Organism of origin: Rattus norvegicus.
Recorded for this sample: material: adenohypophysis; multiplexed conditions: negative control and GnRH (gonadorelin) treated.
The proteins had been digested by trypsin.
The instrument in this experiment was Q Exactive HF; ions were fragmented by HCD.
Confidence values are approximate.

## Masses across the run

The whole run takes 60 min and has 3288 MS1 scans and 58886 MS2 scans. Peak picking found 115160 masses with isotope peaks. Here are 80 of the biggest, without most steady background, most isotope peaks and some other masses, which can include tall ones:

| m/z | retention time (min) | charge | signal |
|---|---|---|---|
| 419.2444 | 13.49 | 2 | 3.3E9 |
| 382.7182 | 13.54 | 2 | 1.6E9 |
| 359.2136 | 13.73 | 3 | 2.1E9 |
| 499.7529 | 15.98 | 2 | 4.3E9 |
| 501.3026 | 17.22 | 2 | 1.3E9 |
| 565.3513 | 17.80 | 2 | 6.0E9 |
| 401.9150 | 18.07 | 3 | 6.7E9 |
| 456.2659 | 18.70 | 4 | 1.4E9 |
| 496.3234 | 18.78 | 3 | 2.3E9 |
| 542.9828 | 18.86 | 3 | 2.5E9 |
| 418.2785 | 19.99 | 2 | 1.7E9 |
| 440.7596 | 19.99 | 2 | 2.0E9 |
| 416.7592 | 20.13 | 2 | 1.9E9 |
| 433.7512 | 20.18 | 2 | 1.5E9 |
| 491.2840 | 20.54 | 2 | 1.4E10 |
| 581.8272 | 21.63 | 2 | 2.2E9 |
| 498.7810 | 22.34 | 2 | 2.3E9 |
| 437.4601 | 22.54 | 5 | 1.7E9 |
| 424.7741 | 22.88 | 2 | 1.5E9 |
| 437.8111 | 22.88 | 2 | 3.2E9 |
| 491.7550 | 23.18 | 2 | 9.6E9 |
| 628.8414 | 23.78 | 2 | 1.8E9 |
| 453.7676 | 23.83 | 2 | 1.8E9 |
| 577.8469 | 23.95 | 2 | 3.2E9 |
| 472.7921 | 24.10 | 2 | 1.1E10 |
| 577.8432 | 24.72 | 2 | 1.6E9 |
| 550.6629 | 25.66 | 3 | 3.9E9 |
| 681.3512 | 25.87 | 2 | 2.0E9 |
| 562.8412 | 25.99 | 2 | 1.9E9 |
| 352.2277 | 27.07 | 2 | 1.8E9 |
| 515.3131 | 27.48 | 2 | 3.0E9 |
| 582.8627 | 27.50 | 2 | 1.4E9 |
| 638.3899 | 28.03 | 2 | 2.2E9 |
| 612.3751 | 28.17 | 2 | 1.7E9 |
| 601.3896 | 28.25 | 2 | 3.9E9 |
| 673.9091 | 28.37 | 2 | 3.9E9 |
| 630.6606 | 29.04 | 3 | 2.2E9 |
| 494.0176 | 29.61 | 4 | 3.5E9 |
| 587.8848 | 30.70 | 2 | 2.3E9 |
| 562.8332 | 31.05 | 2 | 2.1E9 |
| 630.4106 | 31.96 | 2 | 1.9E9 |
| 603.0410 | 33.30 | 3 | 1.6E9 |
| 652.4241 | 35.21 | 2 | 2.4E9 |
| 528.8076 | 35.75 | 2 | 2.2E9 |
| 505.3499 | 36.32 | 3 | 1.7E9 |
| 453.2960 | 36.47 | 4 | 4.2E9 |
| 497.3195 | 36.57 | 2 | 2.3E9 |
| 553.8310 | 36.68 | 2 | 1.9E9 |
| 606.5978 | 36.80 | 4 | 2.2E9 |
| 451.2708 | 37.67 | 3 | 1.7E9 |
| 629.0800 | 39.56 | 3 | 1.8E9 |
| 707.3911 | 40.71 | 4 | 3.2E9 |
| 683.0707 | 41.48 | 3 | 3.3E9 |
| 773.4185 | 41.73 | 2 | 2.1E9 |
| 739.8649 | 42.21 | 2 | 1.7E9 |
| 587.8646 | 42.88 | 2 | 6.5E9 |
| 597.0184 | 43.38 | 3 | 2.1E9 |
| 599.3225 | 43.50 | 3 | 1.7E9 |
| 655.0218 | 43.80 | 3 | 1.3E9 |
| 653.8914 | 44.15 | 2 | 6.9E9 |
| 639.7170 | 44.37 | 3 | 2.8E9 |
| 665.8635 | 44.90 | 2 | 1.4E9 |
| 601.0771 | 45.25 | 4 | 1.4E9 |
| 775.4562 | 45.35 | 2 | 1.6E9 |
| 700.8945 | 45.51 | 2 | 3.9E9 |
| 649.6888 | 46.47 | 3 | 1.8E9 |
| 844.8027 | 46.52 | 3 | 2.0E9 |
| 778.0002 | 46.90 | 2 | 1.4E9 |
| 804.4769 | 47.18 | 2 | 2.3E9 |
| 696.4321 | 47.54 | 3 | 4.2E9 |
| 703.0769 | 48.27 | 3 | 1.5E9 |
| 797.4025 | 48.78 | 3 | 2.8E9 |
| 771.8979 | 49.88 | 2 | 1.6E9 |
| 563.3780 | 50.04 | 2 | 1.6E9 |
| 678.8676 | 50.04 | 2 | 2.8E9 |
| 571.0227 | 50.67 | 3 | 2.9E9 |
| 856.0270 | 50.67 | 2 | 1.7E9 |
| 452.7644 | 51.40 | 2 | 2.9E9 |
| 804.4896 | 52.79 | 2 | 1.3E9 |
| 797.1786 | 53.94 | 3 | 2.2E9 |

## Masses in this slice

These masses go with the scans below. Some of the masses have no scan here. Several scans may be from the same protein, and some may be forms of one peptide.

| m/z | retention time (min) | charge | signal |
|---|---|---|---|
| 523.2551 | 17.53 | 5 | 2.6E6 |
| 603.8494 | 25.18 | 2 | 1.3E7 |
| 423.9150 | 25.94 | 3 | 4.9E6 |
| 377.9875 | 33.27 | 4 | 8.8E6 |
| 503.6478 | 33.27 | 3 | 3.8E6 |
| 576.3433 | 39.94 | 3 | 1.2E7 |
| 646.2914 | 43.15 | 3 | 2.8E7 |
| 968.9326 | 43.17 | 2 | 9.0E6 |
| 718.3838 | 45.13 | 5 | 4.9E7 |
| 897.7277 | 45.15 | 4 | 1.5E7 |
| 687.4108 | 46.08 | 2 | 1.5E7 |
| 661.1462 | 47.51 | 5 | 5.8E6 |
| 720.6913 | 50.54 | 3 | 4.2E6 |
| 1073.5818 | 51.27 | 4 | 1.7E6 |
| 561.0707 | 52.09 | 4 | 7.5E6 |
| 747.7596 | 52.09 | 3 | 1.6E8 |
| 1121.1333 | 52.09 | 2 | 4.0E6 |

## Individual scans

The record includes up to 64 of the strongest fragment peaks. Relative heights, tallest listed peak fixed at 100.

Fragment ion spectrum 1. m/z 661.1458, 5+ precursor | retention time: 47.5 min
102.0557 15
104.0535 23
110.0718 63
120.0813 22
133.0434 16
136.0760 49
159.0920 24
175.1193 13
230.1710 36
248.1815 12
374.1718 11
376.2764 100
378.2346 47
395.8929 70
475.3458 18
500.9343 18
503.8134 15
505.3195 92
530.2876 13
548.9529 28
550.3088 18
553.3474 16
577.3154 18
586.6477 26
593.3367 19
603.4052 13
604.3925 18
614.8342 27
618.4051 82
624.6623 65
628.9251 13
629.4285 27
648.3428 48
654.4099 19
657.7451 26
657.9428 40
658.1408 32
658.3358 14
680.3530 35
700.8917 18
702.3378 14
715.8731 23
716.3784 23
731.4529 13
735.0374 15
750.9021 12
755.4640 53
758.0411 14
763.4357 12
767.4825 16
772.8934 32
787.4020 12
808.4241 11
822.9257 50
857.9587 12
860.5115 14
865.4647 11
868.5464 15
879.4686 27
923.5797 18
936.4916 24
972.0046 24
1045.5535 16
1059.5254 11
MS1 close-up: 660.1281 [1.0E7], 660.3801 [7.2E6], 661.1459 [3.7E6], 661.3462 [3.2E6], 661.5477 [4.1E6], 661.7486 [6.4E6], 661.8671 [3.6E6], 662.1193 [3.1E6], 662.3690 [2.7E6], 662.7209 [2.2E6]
Peptide matches:
1. [+229.1629]-K[+229.1629]PDRDDWESGLNAMEC[+57.0215]ALHLEK[+229.1629]	0.99
Peaks accounted for: 376.28 is y1+, 505.32 is y2+, 618.41 is y3+, 755.46 is y4+, 378.23 is y4++, 868.55 is y5+, 550.31 is y7++, 614.83 is y8++, 680.35 is y9++, 715.87 is y10++, 772.89 is y11++, 593.34 is b6++, 395.89 is b6+++, 750.90 is b8++, 500.93 is b8+++, 822.93 is b10++, 548.95 is b10+++, 879.47 is b11++, 586.65 is b11+++, 936.49 is b12++, 624.66 is b12+++, 972.00 is b13++, 648.34 is b13+++, 735.04 is b15+++, 657.75 is parent-NH3^5, 102.06 is imm E, 104.05 is imm M, 110.07 is imm H, 133.04 is imm C(cam), 159.09 is imm W, 230.17 is intact tag, 657.94 is parent-NH3^5 isotope, 658.14 is parent-NH3^5 2nd isotope, 658.34 is parent-NH3^5 3rd isotope, 716.38 is y10++ isotope

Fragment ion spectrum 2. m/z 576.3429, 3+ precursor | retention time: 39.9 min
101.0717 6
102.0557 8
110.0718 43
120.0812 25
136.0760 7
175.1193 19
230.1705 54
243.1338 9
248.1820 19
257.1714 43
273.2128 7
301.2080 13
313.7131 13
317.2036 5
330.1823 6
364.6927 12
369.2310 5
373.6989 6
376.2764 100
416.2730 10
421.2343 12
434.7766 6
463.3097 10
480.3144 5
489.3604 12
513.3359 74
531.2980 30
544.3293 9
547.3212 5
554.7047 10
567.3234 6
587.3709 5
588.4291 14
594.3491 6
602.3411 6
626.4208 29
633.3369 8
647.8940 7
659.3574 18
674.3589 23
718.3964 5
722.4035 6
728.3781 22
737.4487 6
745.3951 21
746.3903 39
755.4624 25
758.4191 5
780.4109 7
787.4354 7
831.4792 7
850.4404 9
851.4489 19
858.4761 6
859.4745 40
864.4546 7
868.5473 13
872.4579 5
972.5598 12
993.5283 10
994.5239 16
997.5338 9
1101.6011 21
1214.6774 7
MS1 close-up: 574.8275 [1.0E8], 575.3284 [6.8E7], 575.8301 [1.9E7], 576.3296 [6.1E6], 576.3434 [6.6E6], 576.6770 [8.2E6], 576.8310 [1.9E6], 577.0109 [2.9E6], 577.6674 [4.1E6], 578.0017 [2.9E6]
Peptide matches:
1. [+229.1629]-SVN[+0.9840]QSLLELHK[+229.1629]	0.99
Peaks accounted for: 376.28 is y1+, 513.34 is y2+, 257.17 is y2++, 626.42 is y3+, 313.71 is y3++, 755.46 is y4+, 868.55 is y5+, 434.78 is y5++, 317.20 is b1+, 416.27 is b2+, 531.30 is b3+, 659.36 is b4+, 746.39 is b5+, 859.47 is b6+, 972.56 is b7+, 1101.60 is b8+, 1214.68 is b9+, 737.45 is y4-H2O+, 369.23 is y4-H2O++, 728.38 is b5-H2O+, 718.40 is a5+, 831.48 is a6+, 243.13 is internal LE, 101.07 is imm Q, 102.06 is imm E, 110.07 is imm H, 230.17 is intact tag

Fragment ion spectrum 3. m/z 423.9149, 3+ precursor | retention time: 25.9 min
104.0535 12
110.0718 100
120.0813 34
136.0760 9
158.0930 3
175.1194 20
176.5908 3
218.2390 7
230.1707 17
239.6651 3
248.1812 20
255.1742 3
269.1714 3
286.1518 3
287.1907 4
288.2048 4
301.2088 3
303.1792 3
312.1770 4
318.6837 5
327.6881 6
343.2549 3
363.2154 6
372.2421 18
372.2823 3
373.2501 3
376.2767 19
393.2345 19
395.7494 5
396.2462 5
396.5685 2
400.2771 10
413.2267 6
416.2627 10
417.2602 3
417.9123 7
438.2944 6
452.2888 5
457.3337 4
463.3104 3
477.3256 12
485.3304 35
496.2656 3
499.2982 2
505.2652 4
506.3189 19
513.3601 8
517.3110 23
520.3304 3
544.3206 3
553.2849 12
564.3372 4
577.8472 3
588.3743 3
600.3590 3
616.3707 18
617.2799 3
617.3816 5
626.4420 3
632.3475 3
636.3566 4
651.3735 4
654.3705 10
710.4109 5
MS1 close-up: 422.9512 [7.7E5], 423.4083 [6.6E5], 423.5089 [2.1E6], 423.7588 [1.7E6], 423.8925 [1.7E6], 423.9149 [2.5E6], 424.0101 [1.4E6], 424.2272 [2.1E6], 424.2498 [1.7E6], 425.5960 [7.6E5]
Peptide matches:
1. [+229.1629]-AALMHTLQR	0.99
Peaks accounted for: 175.12 is y1+, 303.18 is y2+, 416.26 is y3+, 517.31 is y4+, 654.37 is y5+, 327.69 is y5++, 301.21 is b1+, 372.24 is b2+, 485.33 is b3+, 616.37 is b4+, 158.09 is y1-NH3+, 286.15 is y2-NH3+, 499.30 is y4-H2O+, 636.36 is y5-H2O+, 318.68 is y5-H2O++, 457.33 is a3+, 588.37 is a4+, 417.91 is parent-H2O+++, 104.05 is imm M, 110.07 is imm H, 230.17 is intact tag

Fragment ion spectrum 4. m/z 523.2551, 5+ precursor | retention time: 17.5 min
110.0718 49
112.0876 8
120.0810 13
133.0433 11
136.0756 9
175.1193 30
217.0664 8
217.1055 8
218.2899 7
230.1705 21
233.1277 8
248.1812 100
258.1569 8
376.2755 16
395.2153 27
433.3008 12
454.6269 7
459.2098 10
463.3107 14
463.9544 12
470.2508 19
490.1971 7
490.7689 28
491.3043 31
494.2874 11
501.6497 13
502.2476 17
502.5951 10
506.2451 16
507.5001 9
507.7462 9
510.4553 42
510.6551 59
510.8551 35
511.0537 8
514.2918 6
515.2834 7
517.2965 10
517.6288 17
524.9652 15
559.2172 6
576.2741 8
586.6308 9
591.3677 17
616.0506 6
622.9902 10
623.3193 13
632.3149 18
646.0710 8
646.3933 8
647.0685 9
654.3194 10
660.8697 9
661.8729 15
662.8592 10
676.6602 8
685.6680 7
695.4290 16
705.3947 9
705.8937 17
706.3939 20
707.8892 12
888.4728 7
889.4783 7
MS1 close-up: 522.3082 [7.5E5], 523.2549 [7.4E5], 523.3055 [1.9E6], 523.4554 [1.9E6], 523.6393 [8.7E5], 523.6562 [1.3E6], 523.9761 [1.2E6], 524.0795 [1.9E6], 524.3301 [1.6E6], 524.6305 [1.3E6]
Peptide matches: no confident match

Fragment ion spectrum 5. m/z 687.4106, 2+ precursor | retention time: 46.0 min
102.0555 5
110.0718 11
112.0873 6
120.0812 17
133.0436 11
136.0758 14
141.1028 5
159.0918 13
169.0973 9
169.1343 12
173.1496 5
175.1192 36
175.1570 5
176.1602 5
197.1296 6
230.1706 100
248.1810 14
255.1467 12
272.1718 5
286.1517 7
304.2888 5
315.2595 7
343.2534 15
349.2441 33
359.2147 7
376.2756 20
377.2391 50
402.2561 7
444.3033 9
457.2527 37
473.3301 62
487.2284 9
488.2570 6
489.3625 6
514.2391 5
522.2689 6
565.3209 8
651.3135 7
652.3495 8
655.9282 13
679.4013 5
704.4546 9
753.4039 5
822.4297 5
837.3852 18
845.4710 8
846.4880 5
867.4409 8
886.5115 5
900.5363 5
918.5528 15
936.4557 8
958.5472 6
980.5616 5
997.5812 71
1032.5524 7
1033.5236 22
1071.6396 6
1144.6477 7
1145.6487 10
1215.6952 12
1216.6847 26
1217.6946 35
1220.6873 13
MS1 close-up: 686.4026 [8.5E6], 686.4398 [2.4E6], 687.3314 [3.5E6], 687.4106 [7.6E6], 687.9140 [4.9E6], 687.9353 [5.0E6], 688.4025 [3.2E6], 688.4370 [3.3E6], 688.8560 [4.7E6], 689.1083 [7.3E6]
Peptide matches:
1. [+229.1629]-FPAVNSLIQR	0.99
Peaks accounted for: 175.12 is y1+, 900.54 is y8+, 997.58 is y9+, 377.24 is b1+, 845.47 is b6+, 958.55 is b7+, 1071.64 is b8+, 286.15 is y2-NH3+, 980.56 is y9-NH3+, 349.24 is a1+, 112.09 is imm R-NH3, 120.08 is imm F, 230.17 is intact tag
Probably mixed in: [+229.1629]-ATYSTNC[+57.0215]PVWEEAFR (3+), giving 402.26 is b2+, 522.27 is y4+, 565.32 is b3+, 651.31 is y5+, 652.35 is b4+, 753.40 is b5+, 837.39 is y6+, 867.44 is b6+, 936.46 is y7+

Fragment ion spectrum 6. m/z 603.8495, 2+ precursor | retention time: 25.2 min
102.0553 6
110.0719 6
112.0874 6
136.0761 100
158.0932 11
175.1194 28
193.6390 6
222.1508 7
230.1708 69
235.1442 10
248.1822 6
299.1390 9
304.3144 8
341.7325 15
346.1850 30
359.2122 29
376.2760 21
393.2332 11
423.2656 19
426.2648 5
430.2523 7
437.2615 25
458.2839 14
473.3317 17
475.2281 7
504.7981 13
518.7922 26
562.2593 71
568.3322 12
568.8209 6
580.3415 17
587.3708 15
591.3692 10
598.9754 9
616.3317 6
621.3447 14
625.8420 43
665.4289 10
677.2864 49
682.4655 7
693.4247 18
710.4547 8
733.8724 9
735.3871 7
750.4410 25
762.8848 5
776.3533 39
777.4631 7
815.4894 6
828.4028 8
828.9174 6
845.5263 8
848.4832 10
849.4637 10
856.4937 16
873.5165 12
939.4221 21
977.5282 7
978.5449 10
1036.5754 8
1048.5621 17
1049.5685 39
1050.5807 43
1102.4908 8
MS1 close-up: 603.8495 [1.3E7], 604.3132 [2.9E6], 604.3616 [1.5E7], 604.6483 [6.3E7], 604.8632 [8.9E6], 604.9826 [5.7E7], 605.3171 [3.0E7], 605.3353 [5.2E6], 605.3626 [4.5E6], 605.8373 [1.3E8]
Peptide matches: no reliable match

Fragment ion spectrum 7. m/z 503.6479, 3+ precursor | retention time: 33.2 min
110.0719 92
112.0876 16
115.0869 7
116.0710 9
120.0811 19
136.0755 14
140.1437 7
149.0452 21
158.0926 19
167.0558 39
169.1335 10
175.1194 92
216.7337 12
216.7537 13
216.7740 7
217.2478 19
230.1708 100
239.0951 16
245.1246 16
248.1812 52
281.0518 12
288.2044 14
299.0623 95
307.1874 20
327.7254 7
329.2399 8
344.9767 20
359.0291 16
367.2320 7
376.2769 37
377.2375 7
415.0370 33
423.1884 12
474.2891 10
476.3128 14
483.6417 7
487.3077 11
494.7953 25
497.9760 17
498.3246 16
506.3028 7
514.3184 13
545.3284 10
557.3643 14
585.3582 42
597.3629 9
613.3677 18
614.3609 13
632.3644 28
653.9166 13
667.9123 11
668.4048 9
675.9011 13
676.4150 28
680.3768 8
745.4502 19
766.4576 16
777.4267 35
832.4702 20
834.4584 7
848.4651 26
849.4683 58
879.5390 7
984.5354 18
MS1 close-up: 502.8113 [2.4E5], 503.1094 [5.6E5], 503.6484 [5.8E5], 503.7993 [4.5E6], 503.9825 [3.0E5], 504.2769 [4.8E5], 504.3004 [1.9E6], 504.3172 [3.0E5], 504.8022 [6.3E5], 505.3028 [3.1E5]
Peptide matches:
1. [+229.1629]-FVHIERPILR	0.99
Peaks accounted for: 175.12 is y1+, 288.20 is y2+, 327.73 is y5++, 377.24 is b1+, 476.31 is b2+, 613.37 is b3+, 307.19 is b3++, 506.30 is b6++, 667.91 is b9++, 158.09 is y1-NH3+, 766.46 is y6-NH3+, 879.54 is y7-NH3+, 497.98 is parent-NH3+++, 110.07 is imm H, 112.09 is imm R-NH3, 120.08 is imm F, 230.17 is intact tag

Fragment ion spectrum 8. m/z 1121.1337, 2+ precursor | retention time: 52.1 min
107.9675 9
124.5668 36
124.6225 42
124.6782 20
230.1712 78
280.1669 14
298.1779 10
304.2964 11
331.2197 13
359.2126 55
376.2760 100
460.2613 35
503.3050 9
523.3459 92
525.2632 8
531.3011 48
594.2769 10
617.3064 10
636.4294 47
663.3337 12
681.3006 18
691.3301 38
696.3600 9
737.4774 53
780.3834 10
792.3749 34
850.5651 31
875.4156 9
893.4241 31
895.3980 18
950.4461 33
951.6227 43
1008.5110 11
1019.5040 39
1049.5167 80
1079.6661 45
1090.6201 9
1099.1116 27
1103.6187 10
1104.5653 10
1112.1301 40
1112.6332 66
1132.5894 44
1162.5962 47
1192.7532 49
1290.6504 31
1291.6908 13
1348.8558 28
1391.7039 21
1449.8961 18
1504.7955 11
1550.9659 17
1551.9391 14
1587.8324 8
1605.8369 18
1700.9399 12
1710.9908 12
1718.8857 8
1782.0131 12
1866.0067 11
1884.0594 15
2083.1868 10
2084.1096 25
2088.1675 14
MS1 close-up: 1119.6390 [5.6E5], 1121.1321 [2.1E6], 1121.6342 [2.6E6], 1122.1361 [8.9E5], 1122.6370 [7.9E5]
Peptide matches:
1. [+229.1629]-ETAC[+57.0215]TTGVLQTLTLFK[+229.1629]	0.99
Peaks accounted for: 376.28 is y1+, 523.35 is y2+, 636.43 is y3+, 737.48 is y4+, 850.57 is y5+, 951.62 is y6+, 1079.67 is y7+, 1192.75 is y8+, 1348.86 is y10+, 1449.90 is y11+, 1550.97 is y12+, 1710.99 is y13+, 1782.01 is y14+, 359.21 is b1+, 460.26 is b2+, 531.30 is b3+, 691.33 is b4+, 792.37 is b5+, 893.42 is b6+, 950.45 is b7+, 1049.52 is b8+, 1162.60 is b9+, 1290.65 is b10+, 1391.70 is b11+, 1504.80 is b12+, 1605.84 is b13+, 1866.01 is b15+, 875.42 is b6-H2O+, 1587.83 is b13-H2O+, 1700.94 is b14-H2O+, 331.22 is a1+, 503.31 is a3+, 663.33 is a4+, 1112.13 is parent-H2O++, 1112.63 is parent-NH3++, 230.17 is intact tag

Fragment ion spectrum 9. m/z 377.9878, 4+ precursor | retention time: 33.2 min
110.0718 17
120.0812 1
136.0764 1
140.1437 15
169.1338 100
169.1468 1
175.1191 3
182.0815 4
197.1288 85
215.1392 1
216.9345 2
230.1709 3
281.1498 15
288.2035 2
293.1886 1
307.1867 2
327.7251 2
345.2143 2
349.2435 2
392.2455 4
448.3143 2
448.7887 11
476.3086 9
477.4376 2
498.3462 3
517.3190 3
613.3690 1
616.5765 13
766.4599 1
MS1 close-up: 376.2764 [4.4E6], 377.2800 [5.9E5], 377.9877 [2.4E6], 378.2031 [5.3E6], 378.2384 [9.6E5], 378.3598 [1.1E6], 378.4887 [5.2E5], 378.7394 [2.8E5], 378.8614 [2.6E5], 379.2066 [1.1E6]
Same neutral mass as scan 7, at another charge and at about the same time. Recurring here: that scan's b2+, b3+, b3++, y1+, y2+ and y5++.
Peptide matches:
1. [+229.1629]-FVHIERPILR	0.99
Peaks accounted for: 175.12 is y1+, 288.20 is y2+, 498.35 is y4+, 327.73 is y5++, 392.25 is y6++, 448.79 is y7++, 517.32 is y8++, 345.21 is y8+++, 476.31 is b2+, 613.37 is b3+, 307.19 is b3++, 766.46 is y6-NH3+, 349.24 is a1+, 448.31 is a2+, 110.07 is imm H, 120.08 is imm F, 230.17 is intact tag

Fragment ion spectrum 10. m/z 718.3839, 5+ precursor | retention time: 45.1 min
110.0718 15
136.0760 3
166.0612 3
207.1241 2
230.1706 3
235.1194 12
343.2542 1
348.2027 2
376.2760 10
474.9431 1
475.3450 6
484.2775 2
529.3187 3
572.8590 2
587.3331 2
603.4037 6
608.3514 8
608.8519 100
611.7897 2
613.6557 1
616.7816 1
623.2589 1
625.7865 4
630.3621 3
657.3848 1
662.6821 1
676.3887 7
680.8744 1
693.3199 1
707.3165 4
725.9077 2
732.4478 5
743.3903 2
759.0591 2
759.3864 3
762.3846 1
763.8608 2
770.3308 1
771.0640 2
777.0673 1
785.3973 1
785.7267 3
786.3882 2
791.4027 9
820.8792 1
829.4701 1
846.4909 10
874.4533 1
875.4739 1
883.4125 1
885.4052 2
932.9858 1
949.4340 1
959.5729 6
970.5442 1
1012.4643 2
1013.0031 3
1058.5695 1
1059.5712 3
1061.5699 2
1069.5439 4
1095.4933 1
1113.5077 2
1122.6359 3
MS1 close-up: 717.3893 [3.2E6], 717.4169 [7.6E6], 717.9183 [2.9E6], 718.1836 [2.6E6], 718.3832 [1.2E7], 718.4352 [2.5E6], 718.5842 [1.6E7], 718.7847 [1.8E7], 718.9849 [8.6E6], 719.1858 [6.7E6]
Peptide matches:
1. [+229.1629]-LATDK[+229.1629]NDPHLC[+57.0215]DFIETHYLNEQVK[+229.1629]	0.99
Peaks accounted for: 376.28 is y1+, 475.35 is y2+, 603.40 is y3+, 732.45 is y4+, 846.49 is y5+, 959.57 is y6+, 1122.64 is y7+, 680.87 is y9++, 875.47 is y12++, 932.99 is y13++, 1013.00 is y14++, 1069.54 is y15++, 759.06 is y16+++, 791.40 is y17+++, 343.25 is b1+, 630.36 is b4+, 608.85 is b7++, 657.38 is b8++, 725.91 is b9++, 484.28 is b9+++, 613.66 is b12+++, 662.68 is b13+++, 743.39 is b15+++, 777.07 is b16+++, 829.47 is y5-NH3+, 207.12 is internal PH-CO, 235.12 is internal PH, 348.20 is internal PHL, 587.33 is internal DK[+229.1629]N, 623.26 is internal PHLC[+57.0215]D, 770.33 is internal PHLC[+57.0215]DF, 110.07 is imm H, 136.08 is imm Y, 230.17 is intact tag

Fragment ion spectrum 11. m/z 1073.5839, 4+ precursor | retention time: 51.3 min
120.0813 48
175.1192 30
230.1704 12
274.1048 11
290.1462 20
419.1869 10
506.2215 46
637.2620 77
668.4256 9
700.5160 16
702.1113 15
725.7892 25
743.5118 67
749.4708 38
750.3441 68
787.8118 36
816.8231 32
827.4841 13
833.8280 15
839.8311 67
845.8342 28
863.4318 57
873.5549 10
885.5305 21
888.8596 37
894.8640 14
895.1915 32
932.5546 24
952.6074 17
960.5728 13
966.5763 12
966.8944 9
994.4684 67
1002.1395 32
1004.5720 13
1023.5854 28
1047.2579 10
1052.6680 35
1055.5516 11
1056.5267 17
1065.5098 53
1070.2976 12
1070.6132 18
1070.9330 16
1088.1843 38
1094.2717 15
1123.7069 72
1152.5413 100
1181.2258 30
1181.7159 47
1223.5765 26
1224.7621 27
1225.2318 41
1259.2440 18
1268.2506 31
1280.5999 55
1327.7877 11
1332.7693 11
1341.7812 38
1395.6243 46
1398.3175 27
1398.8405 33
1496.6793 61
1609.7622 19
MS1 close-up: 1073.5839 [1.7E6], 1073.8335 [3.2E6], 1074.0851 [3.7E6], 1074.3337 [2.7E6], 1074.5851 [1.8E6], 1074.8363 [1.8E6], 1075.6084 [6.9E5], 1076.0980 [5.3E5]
Peptide matches:
1. [+229.1629]-LK[+229.1629]PAFIK[+229.1629]PYGTVTAAN[+0.9840]SSFLTDGASAMLIMSEDR	0.95
Peaks accounted for: 175.12 is y1+, 290.15 is y2+, 419.19 is y3+, 506.22 is y4+, 637.26 is y5+, 750.34 is y6+, 863.43 is y7+, 994.47 is y8+, 1065.51 is y9+, 1152.54 is y10+, 1223.58 is y11+, 1280.60 is y12+, 1395.62 is y13+, 1496.68 is y14+, 1609.76 is y15+, 700.52 is b2+, 743.51 is b7++, 952.61 is b11++, 1002.14 is b12++, 668.43 is b12+++, 1052.67 is b13++, 702.11 is b13+++, 1088.18 is b14++, 725.79 is b14+++, 1123.71 is b15++, 749.47 is b15+++, 1181.23 is b16++, 787.81 is b16+++, 816.82 is b17+++, 1268.25 is b18++, 845.83 is b18+++, 1341.78 is b19++, 894.86 is b19+++, 1398.32 is b20++, 932.55 is b20+++, 1004.57 is b22+++, 1023.59 is b23+++, 1047.26 is b24+++, 1259.24 is b18-H2O++, 1332.77 is b19-H2O++, 274.10 is internal AN[+0.9840]S, 120.08 is imm F, 230.17 is intact tag, 895.19 is b19+++ isotope

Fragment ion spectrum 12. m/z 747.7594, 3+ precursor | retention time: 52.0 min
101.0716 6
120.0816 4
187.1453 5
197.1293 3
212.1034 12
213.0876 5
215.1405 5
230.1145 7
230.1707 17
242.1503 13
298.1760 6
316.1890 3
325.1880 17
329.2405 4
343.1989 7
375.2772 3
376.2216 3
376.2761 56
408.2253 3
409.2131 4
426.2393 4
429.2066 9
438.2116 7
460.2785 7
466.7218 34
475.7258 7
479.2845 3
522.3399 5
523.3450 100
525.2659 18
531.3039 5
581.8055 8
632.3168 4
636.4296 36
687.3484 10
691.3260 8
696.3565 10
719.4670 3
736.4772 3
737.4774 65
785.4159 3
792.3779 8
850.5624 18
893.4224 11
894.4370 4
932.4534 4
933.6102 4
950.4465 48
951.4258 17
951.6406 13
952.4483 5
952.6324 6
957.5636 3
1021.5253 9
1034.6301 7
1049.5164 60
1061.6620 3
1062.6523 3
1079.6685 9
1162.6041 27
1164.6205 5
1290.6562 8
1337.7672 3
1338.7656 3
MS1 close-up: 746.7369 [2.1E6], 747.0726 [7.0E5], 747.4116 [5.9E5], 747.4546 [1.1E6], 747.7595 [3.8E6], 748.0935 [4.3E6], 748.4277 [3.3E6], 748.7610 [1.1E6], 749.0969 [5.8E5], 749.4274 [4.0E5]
Same neutral mass as scan 8, in a different charge state and at about the same time. The peaks in common include scan 8's b9+, b10+, y1+, y2+, y3+, y4+, y5+ and y7+.
Peptide matches:
1. [+229.1629]-ETAC[+57.0215]TTGVLQTLTLFK[+229.1629]	0.99
Peaks accounted for: 376.28 is y1+, 523.35 is y2+, 636.43 is y3+, 737.48 is y4+, 850.56 is y5+, 1079.67 is y7+, 531.30 is b3+, 691.33 is b4+, 792.38 is b5+, 893.42 is b6+, 950.45 is b7+, 1049.52 is b8+, 1162.60 is b9+, 1290.66 is b10+, 719.47 is y4-H2O+, 1061.66 is y7-H2O+, 1021.53 is a8+, 187.15 is internal TL-CO, 197.13 is internal TL-H2O, 212.10 is internal QT-H2O, 215.14 is internal TL, 230.11 is internal QT, 242.15 is internal LQ, 298.18 is internal TLT-H2O, 316.19 is internal TLT, 325.19 is internal LQT-H2O, 343.20 is internal LQT, 101.07 is imm Q, 120.08 is imm F, 230.17 is intact tag

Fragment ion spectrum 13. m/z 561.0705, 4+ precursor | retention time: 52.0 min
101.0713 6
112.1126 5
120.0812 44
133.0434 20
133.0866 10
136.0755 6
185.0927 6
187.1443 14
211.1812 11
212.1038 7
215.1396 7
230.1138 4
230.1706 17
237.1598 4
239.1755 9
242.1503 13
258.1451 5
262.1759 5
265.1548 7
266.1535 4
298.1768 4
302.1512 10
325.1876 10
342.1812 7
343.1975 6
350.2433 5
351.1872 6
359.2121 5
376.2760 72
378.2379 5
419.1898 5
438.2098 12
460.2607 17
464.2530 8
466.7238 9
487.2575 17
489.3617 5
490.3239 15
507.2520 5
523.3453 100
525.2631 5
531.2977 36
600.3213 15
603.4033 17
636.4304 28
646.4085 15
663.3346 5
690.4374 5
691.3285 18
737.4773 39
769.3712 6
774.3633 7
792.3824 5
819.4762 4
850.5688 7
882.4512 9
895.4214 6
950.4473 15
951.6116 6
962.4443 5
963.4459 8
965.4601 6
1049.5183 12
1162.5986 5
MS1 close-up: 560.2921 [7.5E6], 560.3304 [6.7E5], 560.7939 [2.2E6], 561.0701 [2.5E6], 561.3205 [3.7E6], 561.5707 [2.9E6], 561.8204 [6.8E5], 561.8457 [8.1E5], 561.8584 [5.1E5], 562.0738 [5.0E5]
The same neutral mass as scan 8, in a different charge state and at about the same time. Recurring here: that scan's b8+, b9+, y1+, y2+, y3+, y4+, y5+ and y6+.
Peptide matches:
1. [+229.1629]-ETAC[+57.0215]TTGVLQTLTLFK[+229.1629]	0.99
Peaks accounted for: 376.28 is y1+, 523.35 is y2+, 262.18 is y2++, 636.43 is y3+, 737.48 is y4+, 850.57 is y5+, 951.61 is y6+, 646.41 is y9++, 359.21 is b1+, 460.26 is b2+, 531.30 is b3+, 691.33 is b4+, 792.38 is b5+, 950.45 is b7+, 1049.52 is b8+, 1162.60 is b9+, 774.36 is b5-H2O+, 663.33 is a4+, 187.14 is internal TL-CO, 212.10 is internal QT-H2O, 215.14 is internal TL, 230.11 is internal QT, 242.15 is internal LQ, 258.15 is internal TGV, 325.19 is internal LQT-H2O, 343.20 is internal LQT, 101.07 is imm Q, 120.08 is imm F, 133.04 is imm C(cam), 230.17 is intact tag

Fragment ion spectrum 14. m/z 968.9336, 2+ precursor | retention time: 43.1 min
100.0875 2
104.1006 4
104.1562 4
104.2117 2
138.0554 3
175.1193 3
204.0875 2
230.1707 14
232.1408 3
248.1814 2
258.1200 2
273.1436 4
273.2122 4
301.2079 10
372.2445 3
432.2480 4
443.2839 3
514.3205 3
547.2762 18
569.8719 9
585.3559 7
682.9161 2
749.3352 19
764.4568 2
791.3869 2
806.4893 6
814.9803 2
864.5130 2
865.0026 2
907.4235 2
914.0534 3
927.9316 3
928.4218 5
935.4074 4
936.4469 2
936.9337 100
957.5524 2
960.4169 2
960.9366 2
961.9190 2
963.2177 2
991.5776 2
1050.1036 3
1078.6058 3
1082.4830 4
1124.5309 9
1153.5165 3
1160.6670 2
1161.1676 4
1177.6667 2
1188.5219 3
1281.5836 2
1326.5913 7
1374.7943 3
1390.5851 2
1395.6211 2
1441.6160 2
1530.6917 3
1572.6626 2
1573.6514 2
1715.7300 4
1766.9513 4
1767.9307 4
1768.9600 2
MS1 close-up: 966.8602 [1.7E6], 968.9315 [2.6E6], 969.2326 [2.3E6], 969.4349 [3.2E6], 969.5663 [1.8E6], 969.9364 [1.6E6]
Peptide matches:
1. [+229.1629]-AMDSDWFAQNYM[+15.9949]GR	0.99
Peaks accounted for: 175.12 is y1+, 232.14 is y2+, 1188.52 is y9+, 1390.59 is y11+, 301.21 is b1+, 432.25 is b2+, 547.28 is b3+, 749.34 is b5+, 935.41 is b6+, 1082.48 is b7+, 1153.52 is b8+, 1281.58 is b9+, 1395.62 is b10+, 1124.53 is y9-CH4SO+, 1326.59 is y11-CH4SO+, 1441.62 is y12-CH4SO+, 1572.66 is y13-CH4SO+, 273.21 is a1+, 907.42 is a6+, 936.93 is parent-CH4SO++, 960.42 is parent-NH3++, 230.17 is intact tag

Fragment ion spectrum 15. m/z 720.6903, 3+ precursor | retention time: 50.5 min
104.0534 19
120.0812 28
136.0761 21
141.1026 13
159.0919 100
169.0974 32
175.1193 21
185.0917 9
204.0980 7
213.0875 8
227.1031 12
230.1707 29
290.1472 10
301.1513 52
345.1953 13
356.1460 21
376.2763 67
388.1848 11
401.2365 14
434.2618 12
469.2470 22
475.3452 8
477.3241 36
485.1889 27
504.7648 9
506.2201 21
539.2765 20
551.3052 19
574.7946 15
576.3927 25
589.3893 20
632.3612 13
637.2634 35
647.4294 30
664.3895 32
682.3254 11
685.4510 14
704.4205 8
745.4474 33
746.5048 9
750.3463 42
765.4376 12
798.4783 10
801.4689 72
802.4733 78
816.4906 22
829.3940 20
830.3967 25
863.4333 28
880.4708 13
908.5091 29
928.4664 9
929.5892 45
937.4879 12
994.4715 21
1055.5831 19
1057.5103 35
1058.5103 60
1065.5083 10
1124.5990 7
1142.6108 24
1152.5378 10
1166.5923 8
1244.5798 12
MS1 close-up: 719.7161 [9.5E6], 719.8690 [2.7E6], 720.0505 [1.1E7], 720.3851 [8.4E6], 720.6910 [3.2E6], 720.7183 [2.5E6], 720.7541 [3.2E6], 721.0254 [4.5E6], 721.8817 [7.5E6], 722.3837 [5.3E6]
Against scan 11, this peptide measures about 2131.26 Da lighter. The peaks in common include scan 11's y2+, y4+, y5+, y6+, y7+, y8+, y9+ and y10+.
Peptide matches:
1. [+229.1629]-SSFLTDGASAMLIMSEDR	0.99
Peaks accounted for: 175.12 is y1+, 290.15 is y2+, 506.22 is y4+, 637.26 is y5+, 750.35 is y6+, 863.43 is y7+, 994.47 is y8+, 1065.51 is y9+, 1152.54 is y10+, 551.31 is b3+, 664.39 is b4+, 765.44 is b5+, 880.47 is b6+, 937.49 is b7+, 1166.59 is b10+, 104.05 is imm M, 120.08 is imm F, 230.17 is intact tag

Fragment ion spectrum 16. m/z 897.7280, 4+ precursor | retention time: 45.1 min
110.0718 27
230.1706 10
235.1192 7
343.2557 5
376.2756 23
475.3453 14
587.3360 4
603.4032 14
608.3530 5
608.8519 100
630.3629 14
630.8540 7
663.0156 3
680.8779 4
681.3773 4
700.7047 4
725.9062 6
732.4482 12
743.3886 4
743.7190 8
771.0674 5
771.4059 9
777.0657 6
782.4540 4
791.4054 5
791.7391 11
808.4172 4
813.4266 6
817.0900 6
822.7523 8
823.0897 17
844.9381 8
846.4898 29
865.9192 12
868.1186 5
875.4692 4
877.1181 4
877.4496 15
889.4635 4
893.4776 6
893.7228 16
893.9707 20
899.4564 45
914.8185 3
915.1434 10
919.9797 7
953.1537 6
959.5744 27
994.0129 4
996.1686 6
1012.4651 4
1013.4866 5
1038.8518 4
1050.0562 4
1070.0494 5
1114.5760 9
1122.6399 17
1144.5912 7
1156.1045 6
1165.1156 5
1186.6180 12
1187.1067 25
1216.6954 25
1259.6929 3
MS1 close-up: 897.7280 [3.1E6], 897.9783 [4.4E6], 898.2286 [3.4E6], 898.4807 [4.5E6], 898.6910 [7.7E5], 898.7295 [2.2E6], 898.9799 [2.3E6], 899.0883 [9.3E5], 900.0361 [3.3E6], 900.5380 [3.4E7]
The same neutral mass as scan 10, in a different charge state and at about the same time. The peaks in common include that scan's y3+, y4+, y5+, y6+, y7+, y9++, y12++ and y17+++.
Peptide matches:
1. [+229.1629]-LATDK[+229.1629]NDPHLC[+57.0215]DFIETHYLNEQVK[+229.1629]	0.99
Peaks accounted for: 376.28 is y1+, 475.35 is y2+, 603.40 is y3+, 732.45 is y4+, 846.49 is y5+, 959.57 is y6+, 1122.64 is y7+, 1259.69 is y8+, 680.88 is y9++, 875.47 is y12++, 1186.62 is y17++, 791.41 is y17+++, 343.26 is b1+, 630.36 is b4+, 1216.70 is b7+, 608.85 is b7++, 725.91 is b9++, 782.45 is b10++, 919.98 is b12++, 1050.06 is b14++, 1114.58 is b15++, 743.39 is b15+++, 1165.12 is b16++, 777.07 is b16+++, 822.75 is b17+++, 877.12 is b18+++, 914.82 is b19+++, 1156.10 is b16-H2O++, 893.48 is parent-NH3++++, 235.12 is internal PH, 587.34 is internal DK[+229.1629]N, 110.07 is imm H, 230.17 is intact tag, 681.38 is y9++ isotope, 743.72 is b15+++ isotope, 791.74 is y17+++ isotope, 823.09 is b17+++ isotope, 893.72 is parent-NH3++++ isotope, 893.97 is parent-NH3++++ 2nd isotope

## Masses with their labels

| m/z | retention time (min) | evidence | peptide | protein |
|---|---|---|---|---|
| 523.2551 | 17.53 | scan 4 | not assigned | - |
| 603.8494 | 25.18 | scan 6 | not assigned | - |
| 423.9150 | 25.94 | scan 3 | [+229.1629]-AALMHTLQR | Gosr1 |
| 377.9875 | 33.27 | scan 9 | [+229.1629]-FVHIERPILR | Dnpep |
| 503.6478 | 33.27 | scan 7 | [+229.1629]-FVHIERPILR | Dnpep |
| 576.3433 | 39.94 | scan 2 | [+229.1629]-SVN[+0.9840]QSLLELHK[+229.1629] | Fth1-ps5 |
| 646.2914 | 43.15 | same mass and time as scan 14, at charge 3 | [+229.1629]-AMDSDWFAQNYM[+15.9949]GR | Hadhb |
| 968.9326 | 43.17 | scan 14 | [+229.1629]-AMDSDWFAQNYM[+15.9949]GR | Hadhb |
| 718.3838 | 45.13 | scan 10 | [+229.1629]-LATDK[+229.1629]NDPHLC[+57.0215]DFIETHYLNEQVK[+229.1629] | Fth1-ps5 |
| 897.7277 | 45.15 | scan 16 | [+229.1629]-LATDK[+229.1629]NDPHLC[+57.0215]DFIETHYLNEQVK[+229.1629] | Fth1-ps5 |
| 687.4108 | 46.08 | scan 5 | [+229.1629]-FPAVNSLIQR | Gosr1 |
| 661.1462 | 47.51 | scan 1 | [+229.1629]-K[+229.1629]PDRDDWESGLNAMEC[+57.0215]ALHLEK[+229.1629] | Fth1-ps5 |
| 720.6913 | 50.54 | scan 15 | [+229.1629]-SSFLTDGASAMLIMSEDR | Hadhb |
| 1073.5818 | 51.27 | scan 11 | [+229.1629]-LK[+229.1629]PAFIK[+229.1629]PYGTVTAAN[+0.9840]SSFLTDGASAMLIMSEDR | Hadhb |
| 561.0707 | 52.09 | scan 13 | [+229.1629]-ETAC[+57.0215]TTGVLQTLTLFK[+229.1629] | Dnpep |
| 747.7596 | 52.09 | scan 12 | [+229.1629]-ETAC[+57.0215]TTGVLQTLTLFK[+229.1629] | Dnpep |
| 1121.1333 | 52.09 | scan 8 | [+229.1629]-ETAC[+57.0215]TTGVLQTLTLFK[+229.1629] | Dnpep |

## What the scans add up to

- Scans 1, 2, 10 and 16: 3 peptides of Ferritin (Fth1-ps5, A0A8I5ZU81). These scans cover residues 88-144 of its 182 residues.
- Scans 3 and 5: 2 peptides of Golgi SNAP receptor complex member 1 (Gosr1, Q62931). These scans cover residues 102-110 and 212-221 of its 250 residues.
- Scans 7, 8, 9, 12 and 13: 2 peptides of Aspartyl aminopeptidase (Dnpep, A6JW17). These scans cover residues 159-168 and 449-464 of its 480 residues.
- Scans 11, 14 and 15: 3 peptides of Trifunctional enzyme subunit beta, mitochondrial (Hadhb, Q60587). These scans cover residues 293-326 and 393-406 of its 475 residues.